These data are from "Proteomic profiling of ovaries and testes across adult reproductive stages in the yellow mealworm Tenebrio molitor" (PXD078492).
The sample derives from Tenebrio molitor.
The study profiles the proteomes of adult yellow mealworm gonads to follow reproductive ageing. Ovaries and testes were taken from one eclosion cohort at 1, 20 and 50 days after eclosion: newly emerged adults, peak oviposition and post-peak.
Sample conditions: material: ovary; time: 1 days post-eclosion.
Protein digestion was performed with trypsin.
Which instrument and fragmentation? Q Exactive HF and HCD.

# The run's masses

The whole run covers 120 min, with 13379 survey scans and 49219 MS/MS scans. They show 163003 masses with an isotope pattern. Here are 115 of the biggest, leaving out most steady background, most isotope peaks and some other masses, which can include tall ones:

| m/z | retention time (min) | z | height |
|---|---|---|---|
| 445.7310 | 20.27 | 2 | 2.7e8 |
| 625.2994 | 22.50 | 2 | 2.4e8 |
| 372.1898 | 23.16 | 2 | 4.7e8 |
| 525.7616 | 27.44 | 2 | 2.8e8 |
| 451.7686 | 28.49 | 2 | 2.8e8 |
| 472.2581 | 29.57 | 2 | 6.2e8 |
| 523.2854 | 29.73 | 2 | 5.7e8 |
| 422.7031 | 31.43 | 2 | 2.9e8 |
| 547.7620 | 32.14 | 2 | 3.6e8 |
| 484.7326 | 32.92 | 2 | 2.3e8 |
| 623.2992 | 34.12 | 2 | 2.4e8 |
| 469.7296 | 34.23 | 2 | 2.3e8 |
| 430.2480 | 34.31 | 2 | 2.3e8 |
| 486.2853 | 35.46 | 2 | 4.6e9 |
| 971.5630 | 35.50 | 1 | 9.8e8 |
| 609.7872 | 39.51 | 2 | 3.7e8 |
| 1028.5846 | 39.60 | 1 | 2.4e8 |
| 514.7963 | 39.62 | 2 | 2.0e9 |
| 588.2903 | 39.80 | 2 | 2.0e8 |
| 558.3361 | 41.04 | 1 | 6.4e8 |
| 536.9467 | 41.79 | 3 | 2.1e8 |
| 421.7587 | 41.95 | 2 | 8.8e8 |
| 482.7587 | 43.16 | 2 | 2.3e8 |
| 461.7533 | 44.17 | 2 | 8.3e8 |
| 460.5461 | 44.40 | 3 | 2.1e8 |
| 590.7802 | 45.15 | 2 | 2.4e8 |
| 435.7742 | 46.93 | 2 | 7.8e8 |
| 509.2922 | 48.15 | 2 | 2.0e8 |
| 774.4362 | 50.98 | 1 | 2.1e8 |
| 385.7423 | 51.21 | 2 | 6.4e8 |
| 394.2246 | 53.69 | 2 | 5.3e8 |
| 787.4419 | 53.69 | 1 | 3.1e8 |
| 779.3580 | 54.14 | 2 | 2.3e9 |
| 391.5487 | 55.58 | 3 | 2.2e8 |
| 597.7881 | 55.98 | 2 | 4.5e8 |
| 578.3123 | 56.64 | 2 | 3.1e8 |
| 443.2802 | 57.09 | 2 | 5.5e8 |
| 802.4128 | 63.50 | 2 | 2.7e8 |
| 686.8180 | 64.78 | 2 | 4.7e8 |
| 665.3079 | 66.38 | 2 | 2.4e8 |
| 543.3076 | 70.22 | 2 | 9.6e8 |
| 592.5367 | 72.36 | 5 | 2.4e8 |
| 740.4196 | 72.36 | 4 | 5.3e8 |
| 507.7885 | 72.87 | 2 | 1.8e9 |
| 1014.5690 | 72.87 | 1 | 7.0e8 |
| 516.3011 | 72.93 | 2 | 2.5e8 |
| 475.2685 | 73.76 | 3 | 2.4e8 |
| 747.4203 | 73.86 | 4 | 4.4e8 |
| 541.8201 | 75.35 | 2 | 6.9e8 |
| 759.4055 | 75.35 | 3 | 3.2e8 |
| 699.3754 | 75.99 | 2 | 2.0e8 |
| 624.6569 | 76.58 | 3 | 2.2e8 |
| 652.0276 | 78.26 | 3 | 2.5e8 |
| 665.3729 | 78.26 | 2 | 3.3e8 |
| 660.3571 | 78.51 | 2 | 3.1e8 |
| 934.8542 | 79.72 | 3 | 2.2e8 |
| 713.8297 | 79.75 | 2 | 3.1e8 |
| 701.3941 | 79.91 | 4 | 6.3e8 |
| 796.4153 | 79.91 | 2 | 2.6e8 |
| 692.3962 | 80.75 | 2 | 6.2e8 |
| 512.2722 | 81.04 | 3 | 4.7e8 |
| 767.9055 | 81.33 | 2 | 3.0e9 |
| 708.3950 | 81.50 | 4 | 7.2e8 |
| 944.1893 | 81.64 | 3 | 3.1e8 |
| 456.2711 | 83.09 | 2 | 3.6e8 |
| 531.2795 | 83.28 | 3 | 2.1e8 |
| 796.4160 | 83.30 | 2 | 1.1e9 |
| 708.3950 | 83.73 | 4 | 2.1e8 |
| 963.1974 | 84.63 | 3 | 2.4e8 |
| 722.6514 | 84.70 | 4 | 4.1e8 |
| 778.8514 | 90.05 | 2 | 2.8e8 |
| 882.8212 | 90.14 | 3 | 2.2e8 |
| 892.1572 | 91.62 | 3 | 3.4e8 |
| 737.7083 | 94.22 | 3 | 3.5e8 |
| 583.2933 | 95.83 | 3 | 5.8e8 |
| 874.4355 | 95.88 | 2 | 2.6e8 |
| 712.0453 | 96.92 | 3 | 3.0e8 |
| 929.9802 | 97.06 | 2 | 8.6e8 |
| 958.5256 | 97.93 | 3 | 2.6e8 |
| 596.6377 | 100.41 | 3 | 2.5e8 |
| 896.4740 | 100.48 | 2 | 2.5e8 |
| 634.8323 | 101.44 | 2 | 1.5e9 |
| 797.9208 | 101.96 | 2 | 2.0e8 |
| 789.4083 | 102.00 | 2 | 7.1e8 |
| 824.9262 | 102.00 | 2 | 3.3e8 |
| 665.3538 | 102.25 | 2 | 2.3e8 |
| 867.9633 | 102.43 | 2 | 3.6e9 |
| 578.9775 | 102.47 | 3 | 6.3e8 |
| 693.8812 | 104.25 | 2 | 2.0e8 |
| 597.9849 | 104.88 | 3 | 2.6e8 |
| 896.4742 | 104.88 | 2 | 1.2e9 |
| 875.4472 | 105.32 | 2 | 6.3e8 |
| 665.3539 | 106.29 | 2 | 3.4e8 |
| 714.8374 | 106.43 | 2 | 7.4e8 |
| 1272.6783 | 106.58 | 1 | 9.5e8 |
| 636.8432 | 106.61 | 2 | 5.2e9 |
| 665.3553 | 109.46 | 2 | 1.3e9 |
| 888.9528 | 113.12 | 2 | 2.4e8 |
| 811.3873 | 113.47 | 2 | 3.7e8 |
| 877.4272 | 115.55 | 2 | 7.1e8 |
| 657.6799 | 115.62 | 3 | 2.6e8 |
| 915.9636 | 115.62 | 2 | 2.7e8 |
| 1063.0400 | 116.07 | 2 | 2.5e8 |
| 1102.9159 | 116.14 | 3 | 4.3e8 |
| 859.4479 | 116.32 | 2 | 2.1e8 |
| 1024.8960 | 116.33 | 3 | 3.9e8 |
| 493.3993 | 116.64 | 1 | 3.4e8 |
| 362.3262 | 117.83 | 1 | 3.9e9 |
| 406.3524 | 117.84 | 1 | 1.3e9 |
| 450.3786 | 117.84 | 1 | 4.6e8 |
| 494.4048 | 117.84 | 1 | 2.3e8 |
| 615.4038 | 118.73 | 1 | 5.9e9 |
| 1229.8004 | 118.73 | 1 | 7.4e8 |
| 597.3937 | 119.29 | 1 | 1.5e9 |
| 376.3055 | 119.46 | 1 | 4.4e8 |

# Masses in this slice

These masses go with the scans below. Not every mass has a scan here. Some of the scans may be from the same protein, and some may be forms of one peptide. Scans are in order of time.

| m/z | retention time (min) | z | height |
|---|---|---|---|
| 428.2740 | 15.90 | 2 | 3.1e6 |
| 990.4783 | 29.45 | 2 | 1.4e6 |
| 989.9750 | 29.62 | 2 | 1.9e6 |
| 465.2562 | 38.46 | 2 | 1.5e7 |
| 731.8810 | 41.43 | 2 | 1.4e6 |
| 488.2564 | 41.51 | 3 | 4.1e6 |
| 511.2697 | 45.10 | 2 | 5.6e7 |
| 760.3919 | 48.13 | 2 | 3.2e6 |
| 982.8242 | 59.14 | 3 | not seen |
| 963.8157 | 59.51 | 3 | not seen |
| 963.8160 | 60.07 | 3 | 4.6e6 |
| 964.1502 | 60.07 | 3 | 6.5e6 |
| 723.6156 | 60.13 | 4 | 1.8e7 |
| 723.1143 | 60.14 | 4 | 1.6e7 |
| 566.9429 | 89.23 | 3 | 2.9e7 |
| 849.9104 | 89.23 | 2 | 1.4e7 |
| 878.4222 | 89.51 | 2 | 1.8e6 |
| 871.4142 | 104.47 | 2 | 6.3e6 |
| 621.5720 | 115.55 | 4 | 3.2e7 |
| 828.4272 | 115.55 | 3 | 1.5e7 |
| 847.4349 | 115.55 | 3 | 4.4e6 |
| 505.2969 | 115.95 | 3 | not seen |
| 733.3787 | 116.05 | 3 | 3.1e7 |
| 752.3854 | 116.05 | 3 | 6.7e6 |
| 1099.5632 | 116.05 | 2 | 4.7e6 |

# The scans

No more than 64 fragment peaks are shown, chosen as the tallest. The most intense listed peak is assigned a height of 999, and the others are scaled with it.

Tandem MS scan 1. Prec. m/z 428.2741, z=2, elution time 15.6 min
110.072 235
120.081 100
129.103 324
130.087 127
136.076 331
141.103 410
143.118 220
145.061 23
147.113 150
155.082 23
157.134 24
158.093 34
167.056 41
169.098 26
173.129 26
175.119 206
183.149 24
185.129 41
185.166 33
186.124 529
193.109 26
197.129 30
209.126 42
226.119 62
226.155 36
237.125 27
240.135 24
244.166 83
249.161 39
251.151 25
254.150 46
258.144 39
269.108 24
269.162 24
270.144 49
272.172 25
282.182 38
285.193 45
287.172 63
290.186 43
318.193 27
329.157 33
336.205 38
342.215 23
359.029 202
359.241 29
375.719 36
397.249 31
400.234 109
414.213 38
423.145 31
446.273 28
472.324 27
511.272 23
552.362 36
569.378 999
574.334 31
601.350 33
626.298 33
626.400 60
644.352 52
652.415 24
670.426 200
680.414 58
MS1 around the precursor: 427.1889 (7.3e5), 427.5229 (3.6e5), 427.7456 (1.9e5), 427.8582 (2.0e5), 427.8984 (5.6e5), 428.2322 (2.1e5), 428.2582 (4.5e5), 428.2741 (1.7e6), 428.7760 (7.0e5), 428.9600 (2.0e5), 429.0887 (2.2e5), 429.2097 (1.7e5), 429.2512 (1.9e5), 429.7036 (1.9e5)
ID: [+57.0215]-KTPIALR - medium, 70%; alternatively K[+57.0215]TPIALR - very low, 20%
Positional isomers that this scan does not fully resolve.
Interpreted peaks (best match): y1 at 175.119; y3 at 359.241; y4 at 472.324; y5 at 569.378; y5(2+) at 285.193; y6 at 670.426; b1 at 186.124; b2 at 287.172; b4(2+) at 249.161; y1-17 at 158.093; y3-17 at 342.215; y6-18 at 652.415; b2-18 at 269.162; b2-17 at 270.144; int(PIA) at 282.182

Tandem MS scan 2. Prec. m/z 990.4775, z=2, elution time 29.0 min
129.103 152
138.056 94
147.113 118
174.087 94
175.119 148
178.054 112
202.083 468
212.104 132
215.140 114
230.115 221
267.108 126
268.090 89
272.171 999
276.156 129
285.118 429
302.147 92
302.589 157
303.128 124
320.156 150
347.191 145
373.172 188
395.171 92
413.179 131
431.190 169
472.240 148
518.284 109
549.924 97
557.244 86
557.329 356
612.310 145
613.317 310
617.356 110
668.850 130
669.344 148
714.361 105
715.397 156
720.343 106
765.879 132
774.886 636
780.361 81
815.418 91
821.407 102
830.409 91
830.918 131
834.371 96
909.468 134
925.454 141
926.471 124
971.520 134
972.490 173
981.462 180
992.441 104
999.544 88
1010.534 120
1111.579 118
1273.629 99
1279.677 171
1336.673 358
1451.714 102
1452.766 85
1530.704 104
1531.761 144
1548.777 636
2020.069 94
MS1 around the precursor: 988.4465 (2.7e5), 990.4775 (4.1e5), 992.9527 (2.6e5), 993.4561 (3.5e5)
ID: NSTQPDGPATTGHGTPIAEK via the M+1 peak - high, 99%
Interpreted peaks: y1 at 147.113; y2 at 276.156; y3 at 347.191; y5 at 557.329; y7 at 715.397; y9 at 909.468; y10 at 1010.534; y11 at 1111.579; y13 at 1279.677; y14 at 1336.673; y14(2+) at 668.850; y15 at 1451.714; y16 at 1548.777; y16(2+) at 774.886; b2 at 202.083; b3 at 303.128; b4 at 431.190; y1-18 at 129.103; y16-17 at 1531.761; y16-18(2+) at 765.879; y17-17(2+) at 830.409; b3-18 at 285.118; b4-18 at 413.179; a2 at 174.087; precursor-17(2+) at 981.462; int(TQ-18) at 212.104; int(TQ) at 230.115; y17-17(2+) iso1 at 830.918

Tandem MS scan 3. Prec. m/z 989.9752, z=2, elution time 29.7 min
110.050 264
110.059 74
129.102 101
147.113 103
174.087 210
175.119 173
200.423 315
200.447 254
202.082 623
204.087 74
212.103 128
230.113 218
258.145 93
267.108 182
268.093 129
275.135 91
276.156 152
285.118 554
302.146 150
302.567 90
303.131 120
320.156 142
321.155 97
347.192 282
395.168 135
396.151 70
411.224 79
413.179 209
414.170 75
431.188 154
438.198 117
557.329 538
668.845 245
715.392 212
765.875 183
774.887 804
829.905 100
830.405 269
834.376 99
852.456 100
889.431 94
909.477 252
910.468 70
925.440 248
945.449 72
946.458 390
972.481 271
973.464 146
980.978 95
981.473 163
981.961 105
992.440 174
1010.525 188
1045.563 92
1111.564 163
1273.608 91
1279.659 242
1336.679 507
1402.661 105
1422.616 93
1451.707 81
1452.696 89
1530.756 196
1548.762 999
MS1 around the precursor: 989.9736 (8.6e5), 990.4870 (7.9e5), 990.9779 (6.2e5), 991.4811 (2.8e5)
ID: NSTQPDGPATTGHGTPIAEK - high, 99%
Interpreted peaks: y1 at 147.113; y2 at 276.156; y3 at 347.192; y5 at 557.329; y7 at 715.392; y8 at 852.456; y9 at 909.477; y10 at 1010.525; y11 at 1111.564; y13 at 1279.659; y14 at 1336.679; y14(2+) at 668.845; y15 at 1451.707; y16 at 1548.762; y16(2+) at 774.887; y18(2+) at 889.431; b2 at 202.082; b3 at 303.131; b4 at 431.188; b15 at 1422.616; y1-18 at 129.102; y2-18 at 258.145; y16-18 at 1530.756; y16-18(2+) at 765.875; y17-18(2+) at 829.905; y17-17(2+) at 830.405; b3-18 at 285.118; b4-18 at 413.179; a2 at 174.087; a3 at 275.135; precursor-18(2+) at 980.978; precursor-17(2+) at 981.473; int(TQ-18) at 212.103; int(TQ) at 230.113; int(PIAE) at 411.224; int(PDGPA) at 438.198

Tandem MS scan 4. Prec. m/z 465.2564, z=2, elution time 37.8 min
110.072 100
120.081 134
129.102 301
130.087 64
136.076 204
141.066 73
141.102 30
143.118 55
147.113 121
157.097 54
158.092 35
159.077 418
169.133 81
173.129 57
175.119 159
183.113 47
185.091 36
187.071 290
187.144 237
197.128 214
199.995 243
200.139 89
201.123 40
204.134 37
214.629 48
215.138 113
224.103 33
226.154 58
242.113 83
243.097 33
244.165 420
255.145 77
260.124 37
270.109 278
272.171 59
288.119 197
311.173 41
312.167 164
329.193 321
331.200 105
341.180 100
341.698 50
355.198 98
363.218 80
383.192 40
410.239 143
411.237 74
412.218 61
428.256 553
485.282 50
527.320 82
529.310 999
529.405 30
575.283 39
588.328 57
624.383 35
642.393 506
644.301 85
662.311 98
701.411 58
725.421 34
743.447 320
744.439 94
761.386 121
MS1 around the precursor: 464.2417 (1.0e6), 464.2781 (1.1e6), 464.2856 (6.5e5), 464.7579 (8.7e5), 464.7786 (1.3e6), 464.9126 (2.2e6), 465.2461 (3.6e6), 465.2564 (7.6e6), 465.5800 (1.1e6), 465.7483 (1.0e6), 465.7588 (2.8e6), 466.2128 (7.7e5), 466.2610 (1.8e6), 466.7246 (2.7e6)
ID: DATLTVGPR - high, 99%
Interpreted peaks: y1 at 175.119; y2 at 272.171; y3 at 329.193; y5 at 529.310; y6 at 642.393; y7 at 743.447; b2 at 187.071; b3 at 288.119; y1-17 at 158.092; y2-17 at 255.145; y3-17 at 312.167; y4-17 at 411.237; y6-18 at 624.383; y7-18(2+) at 363.218; b3-18 at 270.109; b4-18 at 383.192; a2 at 159.077; a3 at 260.124; int(VG-28) at 129.102; int(VG) at 157.097; int(TV-28) at 173.129; int(TV-18) at 183.113; int(TL-28) at 187.144; int(TL-18) at 197.128; int(TV) at 201.123; int(TL) at 215.138; int(TVGP) at 355.198

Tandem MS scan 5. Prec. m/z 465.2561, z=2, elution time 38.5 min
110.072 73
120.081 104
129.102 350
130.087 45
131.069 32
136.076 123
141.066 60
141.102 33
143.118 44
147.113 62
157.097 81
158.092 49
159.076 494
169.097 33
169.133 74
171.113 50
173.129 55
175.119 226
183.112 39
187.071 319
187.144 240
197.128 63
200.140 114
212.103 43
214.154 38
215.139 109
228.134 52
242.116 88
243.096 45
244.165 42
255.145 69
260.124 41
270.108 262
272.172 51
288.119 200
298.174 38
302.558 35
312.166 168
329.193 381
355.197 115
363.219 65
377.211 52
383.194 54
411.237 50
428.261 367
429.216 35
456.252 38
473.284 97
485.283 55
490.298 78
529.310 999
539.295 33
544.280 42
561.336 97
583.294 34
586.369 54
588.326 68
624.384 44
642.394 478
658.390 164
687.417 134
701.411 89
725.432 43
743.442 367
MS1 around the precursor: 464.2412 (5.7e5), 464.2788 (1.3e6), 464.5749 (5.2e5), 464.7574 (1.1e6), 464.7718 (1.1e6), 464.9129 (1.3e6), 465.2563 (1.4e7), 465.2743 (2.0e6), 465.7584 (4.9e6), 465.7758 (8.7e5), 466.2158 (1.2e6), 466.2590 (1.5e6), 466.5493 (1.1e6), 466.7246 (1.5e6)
Same precursor as scan 4. The peaks in common include scan 4's b2, b3, y1, y2, y3, y5, y6 and y7.
ID: DATLTVGPR - high, 99%
Interpreted peaks: y1 at 175.119; y2 at 272.172; y3 at 329.193; y4 at 428.261; y5 at 529.310; y6 at 642.394; y7 at 743.442; b2 at 187.071; b3 at 288.119; y1-17 at 158.092; y2-17 at 255.145; y3-17 at 312.166; y4-17 at 411.237; y6-18 at 624.384; y7-18 at 725.432; y7-18(2+) at 363.219; b3-18 at 270.108; b4-18 at 383.194; a2 at 159.076; a3 at 260.124; precursor-18(2+) at 456.252; int(VG-28) at 129.102; int(VG) at 157.097; int(TL-28) at 187.144; int(TL-18) at 197.128; int(TL) at 215.139; int(TVGP) at 355.197

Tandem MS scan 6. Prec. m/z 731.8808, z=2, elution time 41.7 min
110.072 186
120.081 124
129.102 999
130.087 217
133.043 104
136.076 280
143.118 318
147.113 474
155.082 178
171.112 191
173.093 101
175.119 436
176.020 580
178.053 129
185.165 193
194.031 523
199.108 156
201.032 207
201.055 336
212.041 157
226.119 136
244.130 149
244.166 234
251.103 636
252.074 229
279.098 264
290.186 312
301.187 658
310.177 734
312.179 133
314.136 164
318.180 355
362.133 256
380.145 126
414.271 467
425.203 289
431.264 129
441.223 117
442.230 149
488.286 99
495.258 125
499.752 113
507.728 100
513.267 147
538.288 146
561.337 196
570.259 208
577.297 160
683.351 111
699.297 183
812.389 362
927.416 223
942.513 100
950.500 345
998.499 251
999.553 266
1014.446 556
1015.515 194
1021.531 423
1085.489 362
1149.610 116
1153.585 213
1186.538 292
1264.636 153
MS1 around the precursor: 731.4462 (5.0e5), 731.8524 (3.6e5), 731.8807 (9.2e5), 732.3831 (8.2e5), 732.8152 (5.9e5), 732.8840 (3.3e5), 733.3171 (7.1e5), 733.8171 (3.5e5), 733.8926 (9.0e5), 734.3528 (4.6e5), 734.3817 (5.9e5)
ID: PTDKAGNQLLDYK - high, 99%
Interpreted peaks: y1 at 147.113; y2 at 310.177; y3 at 425.203; y4 at 538.288; y8 at 950.500; y9 at 1021.531; y12(2+) at 683.351; b2 at 199.108; b3 at 314.136; b4 at 442.230; b5 at 513.267; b8 at 812.389; b11 at 1153.585; b11(2+) at 577.297; y1-18 at 129.102; y1-17 at 130.087; b5-18 at 495.258; a2 at 171.112; Y immonium at 136.076

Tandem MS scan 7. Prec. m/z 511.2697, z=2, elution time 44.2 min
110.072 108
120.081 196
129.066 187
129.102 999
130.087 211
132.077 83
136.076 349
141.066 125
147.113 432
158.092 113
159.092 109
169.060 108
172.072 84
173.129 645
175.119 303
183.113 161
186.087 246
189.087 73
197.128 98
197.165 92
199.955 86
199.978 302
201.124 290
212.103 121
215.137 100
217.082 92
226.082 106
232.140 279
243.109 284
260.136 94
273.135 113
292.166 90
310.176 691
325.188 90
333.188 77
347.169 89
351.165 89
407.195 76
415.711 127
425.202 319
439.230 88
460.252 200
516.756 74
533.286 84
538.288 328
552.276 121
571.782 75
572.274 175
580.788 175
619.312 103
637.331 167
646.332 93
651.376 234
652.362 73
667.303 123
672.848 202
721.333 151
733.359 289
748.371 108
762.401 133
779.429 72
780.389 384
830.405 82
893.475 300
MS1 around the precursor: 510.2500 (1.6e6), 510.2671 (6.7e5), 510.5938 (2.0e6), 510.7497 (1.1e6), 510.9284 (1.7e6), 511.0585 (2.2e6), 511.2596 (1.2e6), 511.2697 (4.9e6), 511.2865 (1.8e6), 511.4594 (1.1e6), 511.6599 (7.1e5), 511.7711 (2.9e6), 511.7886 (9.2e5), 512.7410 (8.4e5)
Compared with scan 6, the neutral mass is about 441.22 Da lighter. The peaks in common include scan 6's y1, y2, y3 and y4.
ID: AGNQLLDYK - high, 99%
Interpreted peaks: y1 at 147.113; y2 at 310.176; y3 at 425.202; y4 at 538.288; y5 at 651.376; y6 at 779.429; y7 at 893.475; b2 at 129.066; b3 at 243.109; y1-18 at 129.102; y1-17 at 130.087; y2-18 at 292.166; y3-18 at 407.195; y6-17 at 762.401; b3-17 at 226.082; Y immonium at 136.076

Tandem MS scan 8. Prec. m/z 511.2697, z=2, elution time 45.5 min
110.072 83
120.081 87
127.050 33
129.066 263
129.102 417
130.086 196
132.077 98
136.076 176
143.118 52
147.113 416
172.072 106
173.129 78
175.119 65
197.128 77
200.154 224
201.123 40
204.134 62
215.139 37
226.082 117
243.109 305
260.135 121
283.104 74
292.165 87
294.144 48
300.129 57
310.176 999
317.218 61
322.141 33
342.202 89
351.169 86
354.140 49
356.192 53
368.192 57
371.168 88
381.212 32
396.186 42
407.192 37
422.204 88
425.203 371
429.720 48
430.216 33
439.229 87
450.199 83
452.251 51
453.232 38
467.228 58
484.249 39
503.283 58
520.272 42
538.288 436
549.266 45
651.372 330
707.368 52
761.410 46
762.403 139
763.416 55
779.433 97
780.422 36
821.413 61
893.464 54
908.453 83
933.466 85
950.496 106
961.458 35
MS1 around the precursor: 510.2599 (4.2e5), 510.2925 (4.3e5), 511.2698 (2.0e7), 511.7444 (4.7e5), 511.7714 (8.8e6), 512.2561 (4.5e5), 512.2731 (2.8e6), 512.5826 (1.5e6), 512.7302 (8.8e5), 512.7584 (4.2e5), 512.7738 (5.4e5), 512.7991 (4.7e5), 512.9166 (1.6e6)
Same precursor as scan 7. Recurring here: that scan's b2, b3, y1, y2, y3, y4, y5 and y6.
ID: AGNQLLDYK - high, 99%
Interpreted peaks: y1 at 147.113; y2 at 310.176; y3 at 425.203; y4 at 538.288; y5 at 651.372; y6 at 779.433; y8 at 950.496; b2 at 129.066; b3 at 243.109; b4 at 371.168; b5 at 484.249; y1-18 at 129.102; y1-17 at 130.086; y2-18 at 292.165; y3-18 at 407.192; y4-18 at 520.272; y6-17 at 762.403; y6-18(2+) at 381.212; y8-17 at 933.466; b3-17 at 226.082; b4-17 at 354.140; b5-17 at 467.228; int(GN) at 172.072; int(GNQ) at 300.129; int(LLD) at 342.202; int(NQL) at 356.192; Y immonium at 136.076

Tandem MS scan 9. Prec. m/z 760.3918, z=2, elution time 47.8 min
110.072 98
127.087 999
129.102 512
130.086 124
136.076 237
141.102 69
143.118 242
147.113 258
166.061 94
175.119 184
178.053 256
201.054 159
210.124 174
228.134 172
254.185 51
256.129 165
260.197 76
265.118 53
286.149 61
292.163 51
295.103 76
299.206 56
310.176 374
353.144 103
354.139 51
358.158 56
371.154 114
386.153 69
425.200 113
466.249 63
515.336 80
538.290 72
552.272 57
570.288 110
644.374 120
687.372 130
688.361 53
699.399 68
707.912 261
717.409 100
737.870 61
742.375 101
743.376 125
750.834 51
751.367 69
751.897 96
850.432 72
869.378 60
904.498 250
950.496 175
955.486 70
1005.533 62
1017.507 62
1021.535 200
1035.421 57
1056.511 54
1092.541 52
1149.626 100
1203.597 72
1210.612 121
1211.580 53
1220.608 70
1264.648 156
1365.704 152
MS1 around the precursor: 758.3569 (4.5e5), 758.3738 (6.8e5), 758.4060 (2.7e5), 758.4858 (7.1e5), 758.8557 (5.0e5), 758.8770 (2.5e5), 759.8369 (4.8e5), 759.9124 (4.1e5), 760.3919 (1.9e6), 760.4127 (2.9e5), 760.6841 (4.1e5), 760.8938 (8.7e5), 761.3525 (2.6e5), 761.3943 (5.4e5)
Compared with scan 6, this peptide measures about 57.02 Da heavier. Recurring here: that scan's y1, y2, y3, y4, y8 and y9. Shifted by that mass: that scan's b2 to 256.129, b3 to 371.154, b5 to 570.288, b11 to 1210.612.
ID: [+57.0215]-PTDKAGNQLLDYK - medium, 75%; alternatively something else - very low, 25%
Interpreted peaks: y1 at 147.113; y2 at 310.176; y3 at 425.200; y4 at 538.290; y8 at 950.496; y9 at 1021.535; y10 at 1149.626; y11 at 1264.648; y12 at 1365.704; b2 at 256.129; b3 at 371.154; b5 at 570.288; b11 at 1210.612; y1-18 at 129.102; y1-17 at 130.086; y2-18 at 292.163; b3-18 at 353.144; b5-18 at 552.272; a1 at 127.087; a2 at 228.134; Y immonium at 136.076

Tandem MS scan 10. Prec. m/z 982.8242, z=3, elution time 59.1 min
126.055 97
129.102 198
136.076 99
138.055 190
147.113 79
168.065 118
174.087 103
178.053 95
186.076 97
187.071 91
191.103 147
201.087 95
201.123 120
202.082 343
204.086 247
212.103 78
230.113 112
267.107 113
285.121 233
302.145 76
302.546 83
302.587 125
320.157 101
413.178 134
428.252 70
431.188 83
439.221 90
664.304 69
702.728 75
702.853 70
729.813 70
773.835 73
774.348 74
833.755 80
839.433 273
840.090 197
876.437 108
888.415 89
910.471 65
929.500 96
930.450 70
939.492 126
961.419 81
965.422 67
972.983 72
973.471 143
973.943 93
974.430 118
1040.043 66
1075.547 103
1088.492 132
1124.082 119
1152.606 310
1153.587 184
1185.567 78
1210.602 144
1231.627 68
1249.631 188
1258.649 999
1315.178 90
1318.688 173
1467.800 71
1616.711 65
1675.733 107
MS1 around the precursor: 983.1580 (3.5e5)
ID: NSTQPDGPATTGH[+57.0215]GTPIAEKDATLTVGPR - very low, 30%; alternatively something else - medium, 70%
Interpreted peaks: y9 at 929.500; y14 at 1467.800; y17(2+) at 910.471; y20(2+) at 1040.043; y21(2+) at 1075.547; y22(2+) at 1124.082; y23(2+) at 1152.606; y25(2+) at 1258.649; b2 at 202.082; b4 at 431.188; y25-18(2+) at 1249.631; b3-18 at 285.121; b4-18 at 413.178; a2 at 174.087

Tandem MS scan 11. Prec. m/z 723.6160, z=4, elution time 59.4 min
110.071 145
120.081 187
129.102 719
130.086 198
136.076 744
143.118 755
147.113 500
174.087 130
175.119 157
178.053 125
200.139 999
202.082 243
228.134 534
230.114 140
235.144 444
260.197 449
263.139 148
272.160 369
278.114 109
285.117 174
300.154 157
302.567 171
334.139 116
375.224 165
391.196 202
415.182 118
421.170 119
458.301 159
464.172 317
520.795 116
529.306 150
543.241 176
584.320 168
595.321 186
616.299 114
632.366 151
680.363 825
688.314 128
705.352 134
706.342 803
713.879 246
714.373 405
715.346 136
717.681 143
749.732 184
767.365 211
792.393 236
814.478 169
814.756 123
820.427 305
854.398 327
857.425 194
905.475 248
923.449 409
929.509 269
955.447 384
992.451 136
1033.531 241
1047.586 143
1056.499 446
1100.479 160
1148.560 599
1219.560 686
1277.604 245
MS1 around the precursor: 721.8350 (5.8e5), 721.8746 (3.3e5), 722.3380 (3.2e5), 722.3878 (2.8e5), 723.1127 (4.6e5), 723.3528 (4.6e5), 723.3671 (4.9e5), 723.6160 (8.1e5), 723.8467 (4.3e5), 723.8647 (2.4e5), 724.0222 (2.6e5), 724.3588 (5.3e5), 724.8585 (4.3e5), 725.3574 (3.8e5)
ID: NSTQPDGPATTGHGTPIAEKDATLTVGPR via the M+2 peak - fairly high, 85%; alternatively something else - very low, 15%
Interpreted peaks: y1 at 175.119; y5 at 529.306; y8 at 814.478; y9 at 929.509; y23(3+) at 749.732; y25(3+) at 820.427; b2 at 202.082; y10-17(2+) at 520.795; b3-18 at 285.117; a2 at 174.087; H immonium at 110.071

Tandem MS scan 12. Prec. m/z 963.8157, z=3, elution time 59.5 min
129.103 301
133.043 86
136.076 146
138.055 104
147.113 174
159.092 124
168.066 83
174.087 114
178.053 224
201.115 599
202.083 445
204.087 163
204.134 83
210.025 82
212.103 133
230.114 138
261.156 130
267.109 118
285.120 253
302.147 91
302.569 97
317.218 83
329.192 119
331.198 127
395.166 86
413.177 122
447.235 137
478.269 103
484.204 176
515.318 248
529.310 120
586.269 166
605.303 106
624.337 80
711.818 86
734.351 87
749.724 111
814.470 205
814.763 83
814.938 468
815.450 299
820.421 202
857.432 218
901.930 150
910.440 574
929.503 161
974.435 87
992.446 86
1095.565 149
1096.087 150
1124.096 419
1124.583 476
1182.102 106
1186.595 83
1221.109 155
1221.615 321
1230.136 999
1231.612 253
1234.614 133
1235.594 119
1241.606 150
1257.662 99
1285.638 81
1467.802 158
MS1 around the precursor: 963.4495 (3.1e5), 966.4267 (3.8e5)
Against scan 3, this peptide measures about 910.49 Da heavier. Shared peaks include scan 3's b2. Moved by the same mass, divided by the ion's charge: scan 3's y3 to 1257.662 (y12 here), y5 to 1467.802 (y14 here), y14(2+) to 1124.096 (y23(2+) here), y16(2+) to 1230.136 (y25(2+) here).
ID: NSTQPDGPATTGHGTPIAEKDATLTVGPR - fairly high, 90%
Interpreted peaks: y3 at 329.192; y5 at 529.310; y8 at 814.470; y9 at 929.503; y12 at 1257.662; y14 at 1467.802; y22(2+) at 1095.565; y23(2+) at 1124.096; y25(2+) at 1230.136; b2 at 202.083; b15(2+) at 711.818; b25(2+) at 1231.612; y25-18(2+) at 1221.109; y25-17(2+) at 1221.615; y26-17(2+) at 1285.638; b3-18 at 285.120; b4-18 at 413.177; a2 at 174.087

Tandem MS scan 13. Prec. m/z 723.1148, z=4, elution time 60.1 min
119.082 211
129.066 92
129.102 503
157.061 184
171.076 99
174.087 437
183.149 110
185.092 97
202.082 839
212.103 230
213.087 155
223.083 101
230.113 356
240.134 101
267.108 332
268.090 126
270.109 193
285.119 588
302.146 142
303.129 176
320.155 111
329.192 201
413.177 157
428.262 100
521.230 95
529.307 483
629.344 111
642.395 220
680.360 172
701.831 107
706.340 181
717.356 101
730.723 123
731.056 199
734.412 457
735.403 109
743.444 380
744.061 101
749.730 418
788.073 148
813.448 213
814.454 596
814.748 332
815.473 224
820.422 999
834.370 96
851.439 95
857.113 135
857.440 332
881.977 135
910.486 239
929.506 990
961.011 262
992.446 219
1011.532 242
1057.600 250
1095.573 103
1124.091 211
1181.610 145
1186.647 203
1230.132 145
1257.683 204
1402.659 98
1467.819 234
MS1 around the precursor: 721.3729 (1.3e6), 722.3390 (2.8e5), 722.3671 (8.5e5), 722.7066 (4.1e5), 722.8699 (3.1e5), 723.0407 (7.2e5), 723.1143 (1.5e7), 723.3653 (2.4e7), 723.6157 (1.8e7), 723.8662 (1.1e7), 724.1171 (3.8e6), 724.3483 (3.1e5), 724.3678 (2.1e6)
Same neutral mass as scan 12, in a different charge state. Recurring here: that scan's y3, y5, y9, y12, y14, y22(2+), y23(2+) and y25(2+).
ID: NSTQPDGPATTGHGTPIAEKDATLTVGPR - high, 99%
Interpreted peaks: y3 at 329.192; y4 at 428.262; y5 at 529.307; y6 at 642.395; y7 at 743.444; y9 at 929.506; y10 at 1057.600; y11 at 1186.647; y12 at 1257.683; y12(2+) at 629.344; y14 at 1467.819; y14(2+) at 734.412; y16(2+) at 813.448; y17(2+) at 881.977; y18(2+) at 910.486; y19(2+) at 961.011; y20(2+) at 1011.532; y22(2+) at 1095.573; y22(3+) at 730.723; y23(2+) at 1124.091; y23(3+) at 749.730; y24(2+) at 1181.610; y24(3+) at 788.073; y25(2+) at 1230.132; y25(3+) at 820.422; b2 at 202.082; b3 at 303.129; b3-18 at 285.119; b4-18 at 413.177; a2 at 174.087; int(PD-28) at 185.092; int(TQ-18) at 212.103; int(PD) at 213.087; int(TQ) at 230.113; int(PDG) at 270.109; y22(3+) iso1 at 731.056

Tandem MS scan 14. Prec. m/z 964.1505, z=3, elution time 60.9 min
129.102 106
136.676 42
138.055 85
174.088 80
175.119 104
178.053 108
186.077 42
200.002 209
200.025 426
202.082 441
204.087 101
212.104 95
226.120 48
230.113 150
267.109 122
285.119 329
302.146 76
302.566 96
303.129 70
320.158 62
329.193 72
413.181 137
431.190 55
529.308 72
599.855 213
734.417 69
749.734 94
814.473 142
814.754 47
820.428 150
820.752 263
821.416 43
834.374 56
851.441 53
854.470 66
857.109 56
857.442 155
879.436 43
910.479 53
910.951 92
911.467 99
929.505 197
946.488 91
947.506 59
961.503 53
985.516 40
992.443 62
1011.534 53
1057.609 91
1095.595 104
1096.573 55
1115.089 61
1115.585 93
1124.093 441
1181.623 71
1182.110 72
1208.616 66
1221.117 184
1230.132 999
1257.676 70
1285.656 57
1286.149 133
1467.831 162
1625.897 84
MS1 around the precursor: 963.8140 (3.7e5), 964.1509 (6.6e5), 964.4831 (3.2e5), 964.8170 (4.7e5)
ID: NSTQPDGPATTGHGTPIAEKDATLTVGPR via the M+1 peak - high, 99%
Interpreted peaks: y1 at 175.119; y3 at 329.193; y5 at 529.308; y8 at 814.473; y9 at 929.505; y10 at 1057.609; y12 at 1257.676; y14 at 1467.831; y14(2+) at 734.417; y16 at 1625.897; y18(2+) at 910.479; y20(2+) at 1011.534; y22(2+) at 1095.595; y23(2+) at 1124.093; y24(2+) at 1181.623; y25(2+) at 1230.132; b2 at 202.082; b3 at 303.129; b4 at 431.190; y23-18(2+) at 1115.089; y23-17(2+) at 1115.585; y25-18(2+) at 1221.117; y26-17(2+) at 1285.656; b3-18 at 285.119; b4-18 at 413.181; a2 at 174.088; int(TQ-18) at 212.104; int(QP) at 226.120; int(TQ) at 230.113; y26-17(2+) iso1 at 1286.149

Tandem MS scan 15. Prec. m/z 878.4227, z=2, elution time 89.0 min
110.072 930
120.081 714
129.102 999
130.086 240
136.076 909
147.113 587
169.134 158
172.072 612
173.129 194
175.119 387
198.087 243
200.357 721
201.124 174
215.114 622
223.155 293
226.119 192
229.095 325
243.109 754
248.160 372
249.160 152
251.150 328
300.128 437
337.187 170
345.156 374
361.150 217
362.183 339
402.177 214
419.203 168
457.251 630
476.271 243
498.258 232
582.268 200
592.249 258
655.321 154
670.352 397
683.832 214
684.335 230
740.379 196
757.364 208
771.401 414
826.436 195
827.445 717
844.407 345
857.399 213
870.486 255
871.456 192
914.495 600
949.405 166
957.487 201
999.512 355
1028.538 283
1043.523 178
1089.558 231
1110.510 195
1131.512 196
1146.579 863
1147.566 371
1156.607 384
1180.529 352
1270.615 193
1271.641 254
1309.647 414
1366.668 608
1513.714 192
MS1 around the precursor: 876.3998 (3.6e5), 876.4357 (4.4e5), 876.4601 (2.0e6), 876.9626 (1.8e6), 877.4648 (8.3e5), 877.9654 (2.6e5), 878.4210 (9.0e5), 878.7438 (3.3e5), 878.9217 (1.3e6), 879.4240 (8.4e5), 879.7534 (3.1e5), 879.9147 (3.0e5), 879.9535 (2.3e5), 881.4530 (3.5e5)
ID: GGGAFGYFEVTH[+57.0215]DITK - medium, 75%; alternatively something else - very low, 25%
Interpreted peaks: y1 at 147.113; y2 at 248.160; y4 at 476.271; y5 at 670.352; y6 at 771.401; y8 at 999.512; y9 at 1146.579; y10 at 1309.647; y10(2+) at 655.321; y11 at 1366.668; y11(2+) at 683.832; y12 at 1513.714; y12(2+) at 757.364; b3 at 172.072; b4 at 243.109; y1-18 at 129.102; y1-17 at 130.086; b7-18 at 592.249; a4 at 215.114; int(VT-28) at 173.129; int(VT) at 201.124; H immonium at 110.072; F immonium at 120.081; Y immonium at 136.076; y11(2+) iso1 at 684.335

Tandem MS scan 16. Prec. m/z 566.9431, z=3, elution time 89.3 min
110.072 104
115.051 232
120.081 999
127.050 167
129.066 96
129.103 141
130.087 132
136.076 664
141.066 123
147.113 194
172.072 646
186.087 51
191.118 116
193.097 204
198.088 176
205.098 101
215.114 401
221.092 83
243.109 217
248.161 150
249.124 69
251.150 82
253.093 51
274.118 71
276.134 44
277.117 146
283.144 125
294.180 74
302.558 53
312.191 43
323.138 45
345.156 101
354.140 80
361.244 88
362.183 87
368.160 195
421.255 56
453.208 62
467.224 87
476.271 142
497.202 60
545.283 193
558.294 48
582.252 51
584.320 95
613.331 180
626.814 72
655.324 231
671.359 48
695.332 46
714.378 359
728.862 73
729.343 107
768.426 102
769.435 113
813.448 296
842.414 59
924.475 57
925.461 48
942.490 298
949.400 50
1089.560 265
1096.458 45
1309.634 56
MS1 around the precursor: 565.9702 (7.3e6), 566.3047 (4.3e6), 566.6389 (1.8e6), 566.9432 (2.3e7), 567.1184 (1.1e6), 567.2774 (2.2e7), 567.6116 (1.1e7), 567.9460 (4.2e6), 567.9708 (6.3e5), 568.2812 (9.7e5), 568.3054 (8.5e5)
ID: GGGAFGYFEVTHDITK - high, 99%
Interpreted peaks: y1 at 147.113; y2 at 248.161; y3 at 361.244; y4 at 476.271; y5 at 613.331; y6 at 714.378; y7 at 813.448; y8 at 942.490; y9 at 1089.560; y9(2+) at 545.283; y10(2+) at 626.814; y11 at 1309.634; y11(2+) at 655.324; y12(2+) at 728.862; b2 at 115.051; b3 at 172.072; b4 at 243.109; y1-18 at 129.103; y1-17 at 130.087; y8-18 at 924.475; y8-17 at 925.461; a4 at 215.114; int(GA) at 129.066; int(GGA) at 186.087; int(GY-28) at 193.097; int(FG) at 205.098; int(GY) at 221.092; int(FE-28) at 249.124; int(HD) at 253.093; int(GAF) at 276.134; int(FE) at 277.117; int(THD) at 354.140; int(FGY) at 368.160; int(VTHD) at 453.208; int(EVTH) at 467.224; int(GYFE) at 497.202; H immonium at 110.072; F immonium at 120.081; Y immonium at 136.076
Probably co-isolated: HLLGYSQQPLTYFK (3+), giving b2 at 251.150; y2 at 294.180; b4 at 421.255; y4 at 558.294; b5 at 584.320; y6 at 768.426

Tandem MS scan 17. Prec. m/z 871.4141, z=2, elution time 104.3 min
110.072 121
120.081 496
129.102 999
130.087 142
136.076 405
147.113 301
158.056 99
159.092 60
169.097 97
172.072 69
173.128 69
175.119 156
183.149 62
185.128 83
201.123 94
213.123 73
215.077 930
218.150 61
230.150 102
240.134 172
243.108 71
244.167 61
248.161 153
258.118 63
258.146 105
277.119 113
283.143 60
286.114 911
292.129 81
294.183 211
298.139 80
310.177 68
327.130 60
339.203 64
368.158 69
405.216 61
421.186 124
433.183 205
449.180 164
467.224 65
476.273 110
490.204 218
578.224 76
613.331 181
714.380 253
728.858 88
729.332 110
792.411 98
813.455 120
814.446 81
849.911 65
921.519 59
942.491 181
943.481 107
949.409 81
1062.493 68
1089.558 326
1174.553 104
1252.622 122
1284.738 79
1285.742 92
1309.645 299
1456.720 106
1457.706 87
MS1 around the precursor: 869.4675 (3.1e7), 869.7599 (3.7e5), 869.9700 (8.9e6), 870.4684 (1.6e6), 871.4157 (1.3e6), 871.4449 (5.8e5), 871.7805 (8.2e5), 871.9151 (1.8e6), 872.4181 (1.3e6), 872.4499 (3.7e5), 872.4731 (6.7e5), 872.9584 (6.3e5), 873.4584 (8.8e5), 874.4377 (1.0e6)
Compared with scan 16, the neutral mass is about 43.01 Da heavier. Shared peaks include that scan's y2, y4, y5, y6, y8, y9, y11 and y12(2+). Shifted by that mass: scan 16's b2 to 158.056, b3 to 215.077, b4 to 286.114.
ID: [+43.0058]-GGGAFGYFEVTHDITK - fairly high, 90%
Interpreted peaks: y1 at 147.113; y2 at 248.161; y4 at 476.273; y5 at 613.331; y6 at 714.380; y8 at 942.491; y9 at 1089.558; y10 at 1252.622; y11 at 1309.645; y12 at 1456.720; y12(2+) at 728.858; b2 at 158.056; b3 at 215.077; b4 at 286.114; b5 at 433.183; b6 at 490.204; y1-18 at 129.102; y1-17 at 130.087; y2-18 at 230.150; a4 at 258.118; int(VT-28) at 173.128; int(VT) at 201.123; int(FE) at 277.119; int(FGY) at 368.158; int(EVTH) at 467.224; H immonium at 110.072; F immonium at 120.081; Y immonium at 136.076

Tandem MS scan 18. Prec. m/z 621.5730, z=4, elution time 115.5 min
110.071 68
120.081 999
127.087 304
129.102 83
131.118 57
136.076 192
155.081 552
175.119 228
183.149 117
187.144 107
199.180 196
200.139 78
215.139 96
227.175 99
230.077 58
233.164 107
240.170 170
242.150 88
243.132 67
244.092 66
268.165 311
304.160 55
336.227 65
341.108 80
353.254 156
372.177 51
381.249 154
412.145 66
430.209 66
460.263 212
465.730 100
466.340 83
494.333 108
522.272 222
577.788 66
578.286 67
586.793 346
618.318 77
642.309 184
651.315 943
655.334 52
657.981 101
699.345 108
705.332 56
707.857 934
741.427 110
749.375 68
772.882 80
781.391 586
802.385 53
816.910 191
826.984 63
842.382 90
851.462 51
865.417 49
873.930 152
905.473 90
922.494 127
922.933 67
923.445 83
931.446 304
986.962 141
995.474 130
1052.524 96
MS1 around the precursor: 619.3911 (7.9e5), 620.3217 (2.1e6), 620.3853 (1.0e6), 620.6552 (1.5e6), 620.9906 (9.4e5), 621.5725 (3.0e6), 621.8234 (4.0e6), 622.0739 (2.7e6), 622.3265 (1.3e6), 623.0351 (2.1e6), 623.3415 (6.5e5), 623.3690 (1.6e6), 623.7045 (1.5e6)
ID: GPILLQDNAFIEELAHFDRER - high, 99%
Interpreted peaks: y1 at 175.119; y2 at 304.160; y3 at 460.263; y6(2+) at 430.209; y7(2+) at 465.730; y8(2+) at 522.272; y9(2+) at 586.793; y10(2+) at 651.315; y11(2+) at 707.857; y12(2+) at 781.391; y13(2+) at 816.910; y14(2+) at 873.930; y15(2+) at 931.446; y16(2+) at 995.474; b2 at 155.081; b3 at 268.165; b4 at 381.249; b5 at 494.333; b8 at 851.462; b9 at 922.494; y5-17 at 705.332; y6-17 at 842.382; y9-18(2+) at 577.788; y9-17(2+) at 578.286; y10-18(2+) at 642.309; y11-17(2+) at 699.345; y12-17(2+) at 772.882; y14-17(2+) at 865.417; y15-17(2+) at 922.933; y16-17(2+) at 986.962; b9-17 at 905.473; a2 at 127.087; a3 at 240.170; a4 at 353.254; a5 at 466.340; int(IL-28) at 199.180; int(IE-28) at 215.139; int(IL) at 227.175; int(DN) at 230.077; int(LQ) at 242.150; int(IE) at 243.132; int(QD) at 244.092; int(IEE) at 372.177; H immonium at 110.071; F immonium at 120.081

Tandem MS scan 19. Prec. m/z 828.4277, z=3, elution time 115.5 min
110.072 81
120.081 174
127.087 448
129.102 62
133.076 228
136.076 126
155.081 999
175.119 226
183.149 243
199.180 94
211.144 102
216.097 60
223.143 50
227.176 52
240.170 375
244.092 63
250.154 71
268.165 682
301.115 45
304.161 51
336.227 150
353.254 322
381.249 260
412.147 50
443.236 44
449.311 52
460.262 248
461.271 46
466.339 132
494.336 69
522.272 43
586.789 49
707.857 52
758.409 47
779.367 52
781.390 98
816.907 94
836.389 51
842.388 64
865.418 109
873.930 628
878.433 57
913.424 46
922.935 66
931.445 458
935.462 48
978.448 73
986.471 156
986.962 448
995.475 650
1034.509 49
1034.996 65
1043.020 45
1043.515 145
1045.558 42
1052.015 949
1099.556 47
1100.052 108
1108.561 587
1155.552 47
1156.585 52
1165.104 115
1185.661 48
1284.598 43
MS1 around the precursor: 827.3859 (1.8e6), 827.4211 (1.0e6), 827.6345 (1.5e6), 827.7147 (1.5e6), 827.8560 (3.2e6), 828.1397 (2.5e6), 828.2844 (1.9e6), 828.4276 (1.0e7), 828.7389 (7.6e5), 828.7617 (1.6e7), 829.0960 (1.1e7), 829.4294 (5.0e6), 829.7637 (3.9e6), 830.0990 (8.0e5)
The same neutral mass as scan 18, at another charge and at about the same time. The peaks in common include that scan's y8(2+), y9(2+), y11(2+), y12(2+), y13(2+), y14(2+), y15(2+) and y16(2+).
ID: GPILLQDNAFIEELAHFDRER - high, 99%
Interpreted peaks: y1 at 175.119; y2 at 304.161; y3 at 460.262; y8(2+) at 522.272; y9(2+) at 586.789; y11(2+) at 707.857; y12(2+) at 781.390; y13(2+) at 816.907; y14(2+) at 873.930; y15(2+) at 931.445; y16(2+) at 995.475; y17(2+) at 1052.015; y18(2+) at 1108.561; y19(2+) at 1165.104; b2 at 155.081; b3 at 268.165; b4 at 381.249; b5 at 494.336; y3-17 at 443.236; y6-17 at 842.388; y7-17 at 913.424; y9-17 at 1155.552; y10-17 at 1284.598; y14-17(2+) at 865.418; y15-17(2+) at 922.935; y16-18(2+) at 986.471; y16-17(2+) at 986.962; y18-18(2+) at 1099.556; y18-17(2+) at 1100.052; y19-17(2+) at 1156.585; b3-18 at 250.154; a2 at 127.087; a3 at 240.170; a4 at 353.254; a5 at 466.339; int(PI-28) at 183.149; int(IL-28) at 199.180; int(PI) at 211.144; int(QD-28) at 216.097; int(IL) at 227.176; int(QD) at 244.092; int(DNA) at 301.115; H immonium at 110.072; F immonium at 120.081

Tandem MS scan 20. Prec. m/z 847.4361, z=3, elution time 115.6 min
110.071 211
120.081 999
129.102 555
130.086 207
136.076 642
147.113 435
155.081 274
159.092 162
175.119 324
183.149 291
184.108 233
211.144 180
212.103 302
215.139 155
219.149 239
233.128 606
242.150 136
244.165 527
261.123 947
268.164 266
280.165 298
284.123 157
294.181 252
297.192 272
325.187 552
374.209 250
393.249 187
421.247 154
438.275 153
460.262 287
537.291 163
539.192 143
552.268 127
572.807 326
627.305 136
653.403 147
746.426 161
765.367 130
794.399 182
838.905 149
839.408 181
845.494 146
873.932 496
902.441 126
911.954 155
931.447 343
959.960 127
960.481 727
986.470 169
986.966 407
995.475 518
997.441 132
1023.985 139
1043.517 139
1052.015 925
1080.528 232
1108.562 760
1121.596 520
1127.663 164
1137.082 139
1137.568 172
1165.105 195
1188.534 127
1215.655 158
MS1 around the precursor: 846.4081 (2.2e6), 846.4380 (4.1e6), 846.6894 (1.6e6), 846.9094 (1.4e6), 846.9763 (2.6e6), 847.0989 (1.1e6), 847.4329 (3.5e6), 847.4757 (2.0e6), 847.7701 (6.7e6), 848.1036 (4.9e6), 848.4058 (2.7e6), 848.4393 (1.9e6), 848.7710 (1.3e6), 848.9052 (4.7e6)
ID: [+57.0215]-GPILLQDNAFIEELAHFDRER - very low, 35%; alternatively something else - medium, 65%
Interpreted peaks: y1 at 175.119; y3 at 460.262; y14(2+) at 873.932; y15(2+) at 931.447; y16(2+) at 995.475; y17(2+) at 1052.015; y18(2+) at 1108.562; y19(2+) at 1165.105; b2 at 212.103; b3 at 325.187; b4 at 438.275; y16-18(2+) at 986.470; y16-17(2+) at 986.966; a2 at 184.108; a3 at 297.192; H immonium at 110.071; F immonium at 120.081

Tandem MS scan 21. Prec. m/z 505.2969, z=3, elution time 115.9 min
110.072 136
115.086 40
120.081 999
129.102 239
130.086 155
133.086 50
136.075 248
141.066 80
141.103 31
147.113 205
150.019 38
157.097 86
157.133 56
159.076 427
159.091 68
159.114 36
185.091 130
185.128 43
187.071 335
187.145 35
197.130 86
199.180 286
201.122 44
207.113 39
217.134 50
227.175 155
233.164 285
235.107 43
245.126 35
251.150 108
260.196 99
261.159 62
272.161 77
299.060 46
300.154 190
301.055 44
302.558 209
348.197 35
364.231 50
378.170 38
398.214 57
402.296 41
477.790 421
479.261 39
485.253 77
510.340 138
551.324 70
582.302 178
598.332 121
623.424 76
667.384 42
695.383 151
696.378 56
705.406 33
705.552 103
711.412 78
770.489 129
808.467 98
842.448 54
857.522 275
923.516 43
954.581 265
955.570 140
ID: DAILFPSFIHILK - high, 99%
Interpreted peaks: y1 at 147.113; y2 at 260.196; y3(2+) at 187.145; y4 at 510.340; y5 at 623.424; y6 at 770.489; y7 at 857.522; y8 at 954.581; y8(2+) at 477.790; y9(2+) at 551.324; b2 at 187.071; b3 at 300.154; y1-18 at 129.102; y1-17 at 130.086; a2 at 159.076; a3 at 272.161; int(PS-28) at 157.097; int(AI-28) at 157.133; int(PS) at 185.091; int(AI) at 185.128; int(IL-28) at 199.180; int(SF-28) at 207.113; int(FP-28) at 217.134; int(IL) at 227.175; int(LF-28) at 233.164; int(SF) at 235.107; int(FP) at 245.126; int(IH) at 251.150; int(LF) at 261.159; int(IHI) at 364.231; int(SFIH) at 485.253; int(PSFIH) at 582.302; int(PSFIHI) at 695.383; H immonium at 110.072; F immonium at 120.081

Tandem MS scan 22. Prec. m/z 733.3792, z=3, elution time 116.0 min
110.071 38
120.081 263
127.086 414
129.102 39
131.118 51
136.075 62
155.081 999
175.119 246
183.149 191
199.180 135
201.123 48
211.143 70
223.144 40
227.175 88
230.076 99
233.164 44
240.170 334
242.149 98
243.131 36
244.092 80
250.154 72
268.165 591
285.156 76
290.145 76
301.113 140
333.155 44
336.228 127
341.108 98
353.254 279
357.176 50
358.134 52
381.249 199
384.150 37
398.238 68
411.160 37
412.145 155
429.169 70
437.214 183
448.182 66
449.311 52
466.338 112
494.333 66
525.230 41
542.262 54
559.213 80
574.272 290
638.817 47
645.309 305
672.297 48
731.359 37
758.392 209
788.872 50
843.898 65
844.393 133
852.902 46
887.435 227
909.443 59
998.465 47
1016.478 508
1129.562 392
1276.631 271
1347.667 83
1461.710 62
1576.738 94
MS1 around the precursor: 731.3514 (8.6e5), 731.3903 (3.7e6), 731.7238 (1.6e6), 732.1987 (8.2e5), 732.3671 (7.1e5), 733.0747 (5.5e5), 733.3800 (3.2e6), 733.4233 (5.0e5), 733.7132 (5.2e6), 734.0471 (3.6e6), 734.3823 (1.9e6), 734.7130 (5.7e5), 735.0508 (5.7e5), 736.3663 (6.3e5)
Against scan 19, the neutral mass is about 285.15 Da lighter. Shared peaks include that scan's b2, b3, b4, b5 and y1. Shifted by that mass, divided by the ion's charge: that scan's y12(2+) to 638.817 (y10(2+) here), y14(2+) to 731.359 (y12(2+) here), y15(2+) to 788.872 (y13(2+) here), y16(2+) to 852.902 (y14(2+) here), y17(2+) to 909.443 (y15(2+) here).
ID: GPILLQDNAFIEELAHFDR - high, 99%
Interpreted peaks: y1 at 175.119; y2 at 290.145; y3 at 437.214; y4 at 574.272; y5 at 645.309; y6 at 758.392; y7 at 887.435; y8 at 1016.478; y9 at 1129.562; y10 at 1276.631; y10(2+) at 638.817; y11 at 1347.667; y12 at 1461.710; y12(2+) at 731.359; y13 at 1576.738; y13(2+) at 788.872; y14(2+) at 852.902; y15(2+) at 909.443; b2 at 155.081; b3 at 268.165; b4 at 381.249; b5 at 494.333; y8-18 at 998.465; y14-18(2+) at 843.898; y14-17(2+) at 844.393; b3-18 at 250.154; a2 at 127.086; a3 at 240.170; a4 at 353.254; a5 at 466.338; int(PI-28) at 183.149; int(IL-28) at 199.180; int(PI) at 211.143; int(IL) at 227.175; int(DN) at 230.076; int(LQ) at 242.149; int(QD) at 244.092; int(DNA) at 301.113; int(NAF) at 333.155; int(LQD) at 357.176; int(QDN) at 358.134; int(QDNA) at 429.169; int(DNAF) at 448.182; H immonium at 110.071; F immonium at 120.081

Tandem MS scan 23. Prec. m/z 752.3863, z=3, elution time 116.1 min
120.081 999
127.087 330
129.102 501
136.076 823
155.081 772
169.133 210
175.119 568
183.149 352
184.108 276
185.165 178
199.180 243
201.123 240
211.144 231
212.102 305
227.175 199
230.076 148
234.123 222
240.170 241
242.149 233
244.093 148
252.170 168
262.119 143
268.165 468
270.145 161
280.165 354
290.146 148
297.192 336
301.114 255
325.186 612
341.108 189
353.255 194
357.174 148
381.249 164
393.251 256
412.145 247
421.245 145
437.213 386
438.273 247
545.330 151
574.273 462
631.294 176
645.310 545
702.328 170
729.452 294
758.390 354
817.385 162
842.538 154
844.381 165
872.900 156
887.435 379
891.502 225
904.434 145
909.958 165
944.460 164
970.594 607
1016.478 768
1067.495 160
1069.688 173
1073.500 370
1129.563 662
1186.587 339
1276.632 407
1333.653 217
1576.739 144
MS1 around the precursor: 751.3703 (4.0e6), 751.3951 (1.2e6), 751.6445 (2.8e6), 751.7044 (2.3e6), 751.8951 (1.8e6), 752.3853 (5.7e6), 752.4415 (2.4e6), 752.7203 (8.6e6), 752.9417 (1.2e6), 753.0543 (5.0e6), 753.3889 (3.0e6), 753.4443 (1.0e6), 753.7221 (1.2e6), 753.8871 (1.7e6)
ID: [+57.0215]-GPILLQDNAFIEELAHFDR - very low, 25%; alternatively GPILLQD[+57.0215]NAFIEELAHFDR - very low, 25%; alternatively something else - low, 50%
Positional isomers that this scan does not fully resolve.
Interpreted peaks (best match): y1 at 175.119; y2 at 290.146; y3 at 437.213; y4 at 574.273; y5 at 645.310; y6 at 758.390; y7 at 887.435; y8 at 1016.478; y9 at 1129.563; y10 at 1276.632; y13 at 1576.739; b2 at 212.102; b3 at 325.186; b4 at 438.273; y14-17(2+) at 844.381; a2 at 184.108; a3 at 297.192; int(PI-28) at 183.149; int(IL-28) at 199.180; int(PI) at 211.144; int(IL) at 227.175; int(DN) at 230.076; int(LQ) at 242.149; int(QD) at 244.093; int(DNA) at 301.114; int(LQD) at 357.174; F immonium at 120.081

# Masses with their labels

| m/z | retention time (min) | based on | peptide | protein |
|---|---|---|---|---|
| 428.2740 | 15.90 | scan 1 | [+57.0215]-KTPIALR (site uncertain) | Catalase core domain-containing protein (A0A8J6H8U8) |
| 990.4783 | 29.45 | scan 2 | NSTQPDGPATTGHGTPIAEK via the M+1 peak | Catalase core domain-containing protein (A0A8J6H8U8) |
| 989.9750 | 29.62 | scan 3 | NSTQPDGPATTGHGTPIAEK | Catalase core domain-containing protein (A0A8J6H8U8) |
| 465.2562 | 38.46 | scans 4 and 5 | DATLTVGPR | Catalase core domain-containing protein (A0A8J6H8U8) |
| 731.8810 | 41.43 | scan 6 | PTDKAGNQLLDYK | Catalase core domain-containing protein (A0A8J6H8U8) |
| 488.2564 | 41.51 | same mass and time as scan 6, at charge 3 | PTDKAGNQLLDYK | Catalase core domain-containing protein (A0A8J6H8U8) |
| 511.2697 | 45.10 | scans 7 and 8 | AGNQLLDYK | Catalase core domain-containing protein (A0A8J6H8U8) |
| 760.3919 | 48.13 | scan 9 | [+57.0215]-PTDKAGNQLLDYK (uncertain) | Catalase core domain-containing protein (A0A8J6H8U8), if the peptide is right |
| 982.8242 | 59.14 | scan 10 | NSTQPDGPATTGH[+57.0215]GTPIAEKDATLTVGPR (only a guess) | Catalase core domain-containing protein (A0A8J6H8U8), if the peptide is right |
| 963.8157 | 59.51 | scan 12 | NSTQPDGPATTGHGTPIAEKDATLTVGPR | Catalase core domain-containing protein (A0A8J6H8U8) |
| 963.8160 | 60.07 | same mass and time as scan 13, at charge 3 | NSTQPDGPATTGHGTPIAEKDATLTVGPR | Catalase core domain-containing protein (A0A8J6H8U8) |
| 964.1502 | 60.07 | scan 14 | NSTQPDGPATTGHGTPIAEKDATLTVGPR via the M+1 peak | Catalase core domain-containing protein (A0A8J6H8U8) |
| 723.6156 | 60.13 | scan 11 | NSTQPDGPATTGHGTPIAEKDATLTVGPR via the M+2 peak | Catalase core domain-containing protein (A0A8J6H8U8) |
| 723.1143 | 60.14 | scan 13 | NSTQPDGPATTGHGTPIAEKDATLTVGPR | Catalase core domain-containing protein (A0A8J6H8U8) |
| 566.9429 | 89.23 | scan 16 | GGGAFGYFEVTHDITK | Catalase core domain-containing protein (A0A8J6H8U8) |
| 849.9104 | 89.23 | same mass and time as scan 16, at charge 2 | GGGAFGYFEVTHDITK | Catalase core domain-containing protein (A0A8J6H8U8) |
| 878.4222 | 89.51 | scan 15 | GGGAFGYFEVTH[+57.0215]DITK (uncertain) | Catalase core domain-containing protein (A0A8J6H8U8), if the peptide is right |
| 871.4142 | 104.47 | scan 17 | [+43.0058]-GGGAFGYFEVTHDITK | Catalase core domain-containing protein (A0A8J6H8U8) |
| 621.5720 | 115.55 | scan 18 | GPILLQDNAFIEELAHFDRER | Catalase core domain-containing protein (A0A8J6H8U8) |
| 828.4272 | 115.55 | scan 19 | GPILLQDNAFIEELAHFDRER | Catalase core domain-containing protein (A0A8J6H8U8) |
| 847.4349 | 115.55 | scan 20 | [+57.0215]-GPILLQDNAFIEELAHFDRER (only a guess) | Catalase core domain-containing protein (A0A8J6H8U8), if the peptide is right |
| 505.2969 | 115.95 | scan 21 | DAILFPSFIHILK | a variant or close relative of Catalase core domain-containing protein (A0A8J6H8U8) |
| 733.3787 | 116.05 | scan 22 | GPILLQDNAFIEELAHFDR | Catalase core domain-containing protein (A0A8J6H8U8) |
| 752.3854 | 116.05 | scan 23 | [+57.0215]-GPILLQDNAFIEELAHFDR (only a guess) | Catalase core domain-containing protein (A0A8J6H8U8), if the peptide is right |
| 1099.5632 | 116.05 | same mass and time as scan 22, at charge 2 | GPILLQDNAFIEELAHFDR | Catalase core domain-containing protein (A0A8J6H8U8) |

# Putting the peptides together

- Scans 1, 2, 3, 4, 5, 6, 7, 8, 11, 12, 13, 14, 16, 17, 18, 19, 21 and 22: 10 peptides of Catalase core domain-containing protein (GEV33_012579, A0A8J6H8U8) or of its close relatives. Scans 9, 10, 15, 20 and 23 may belong here too.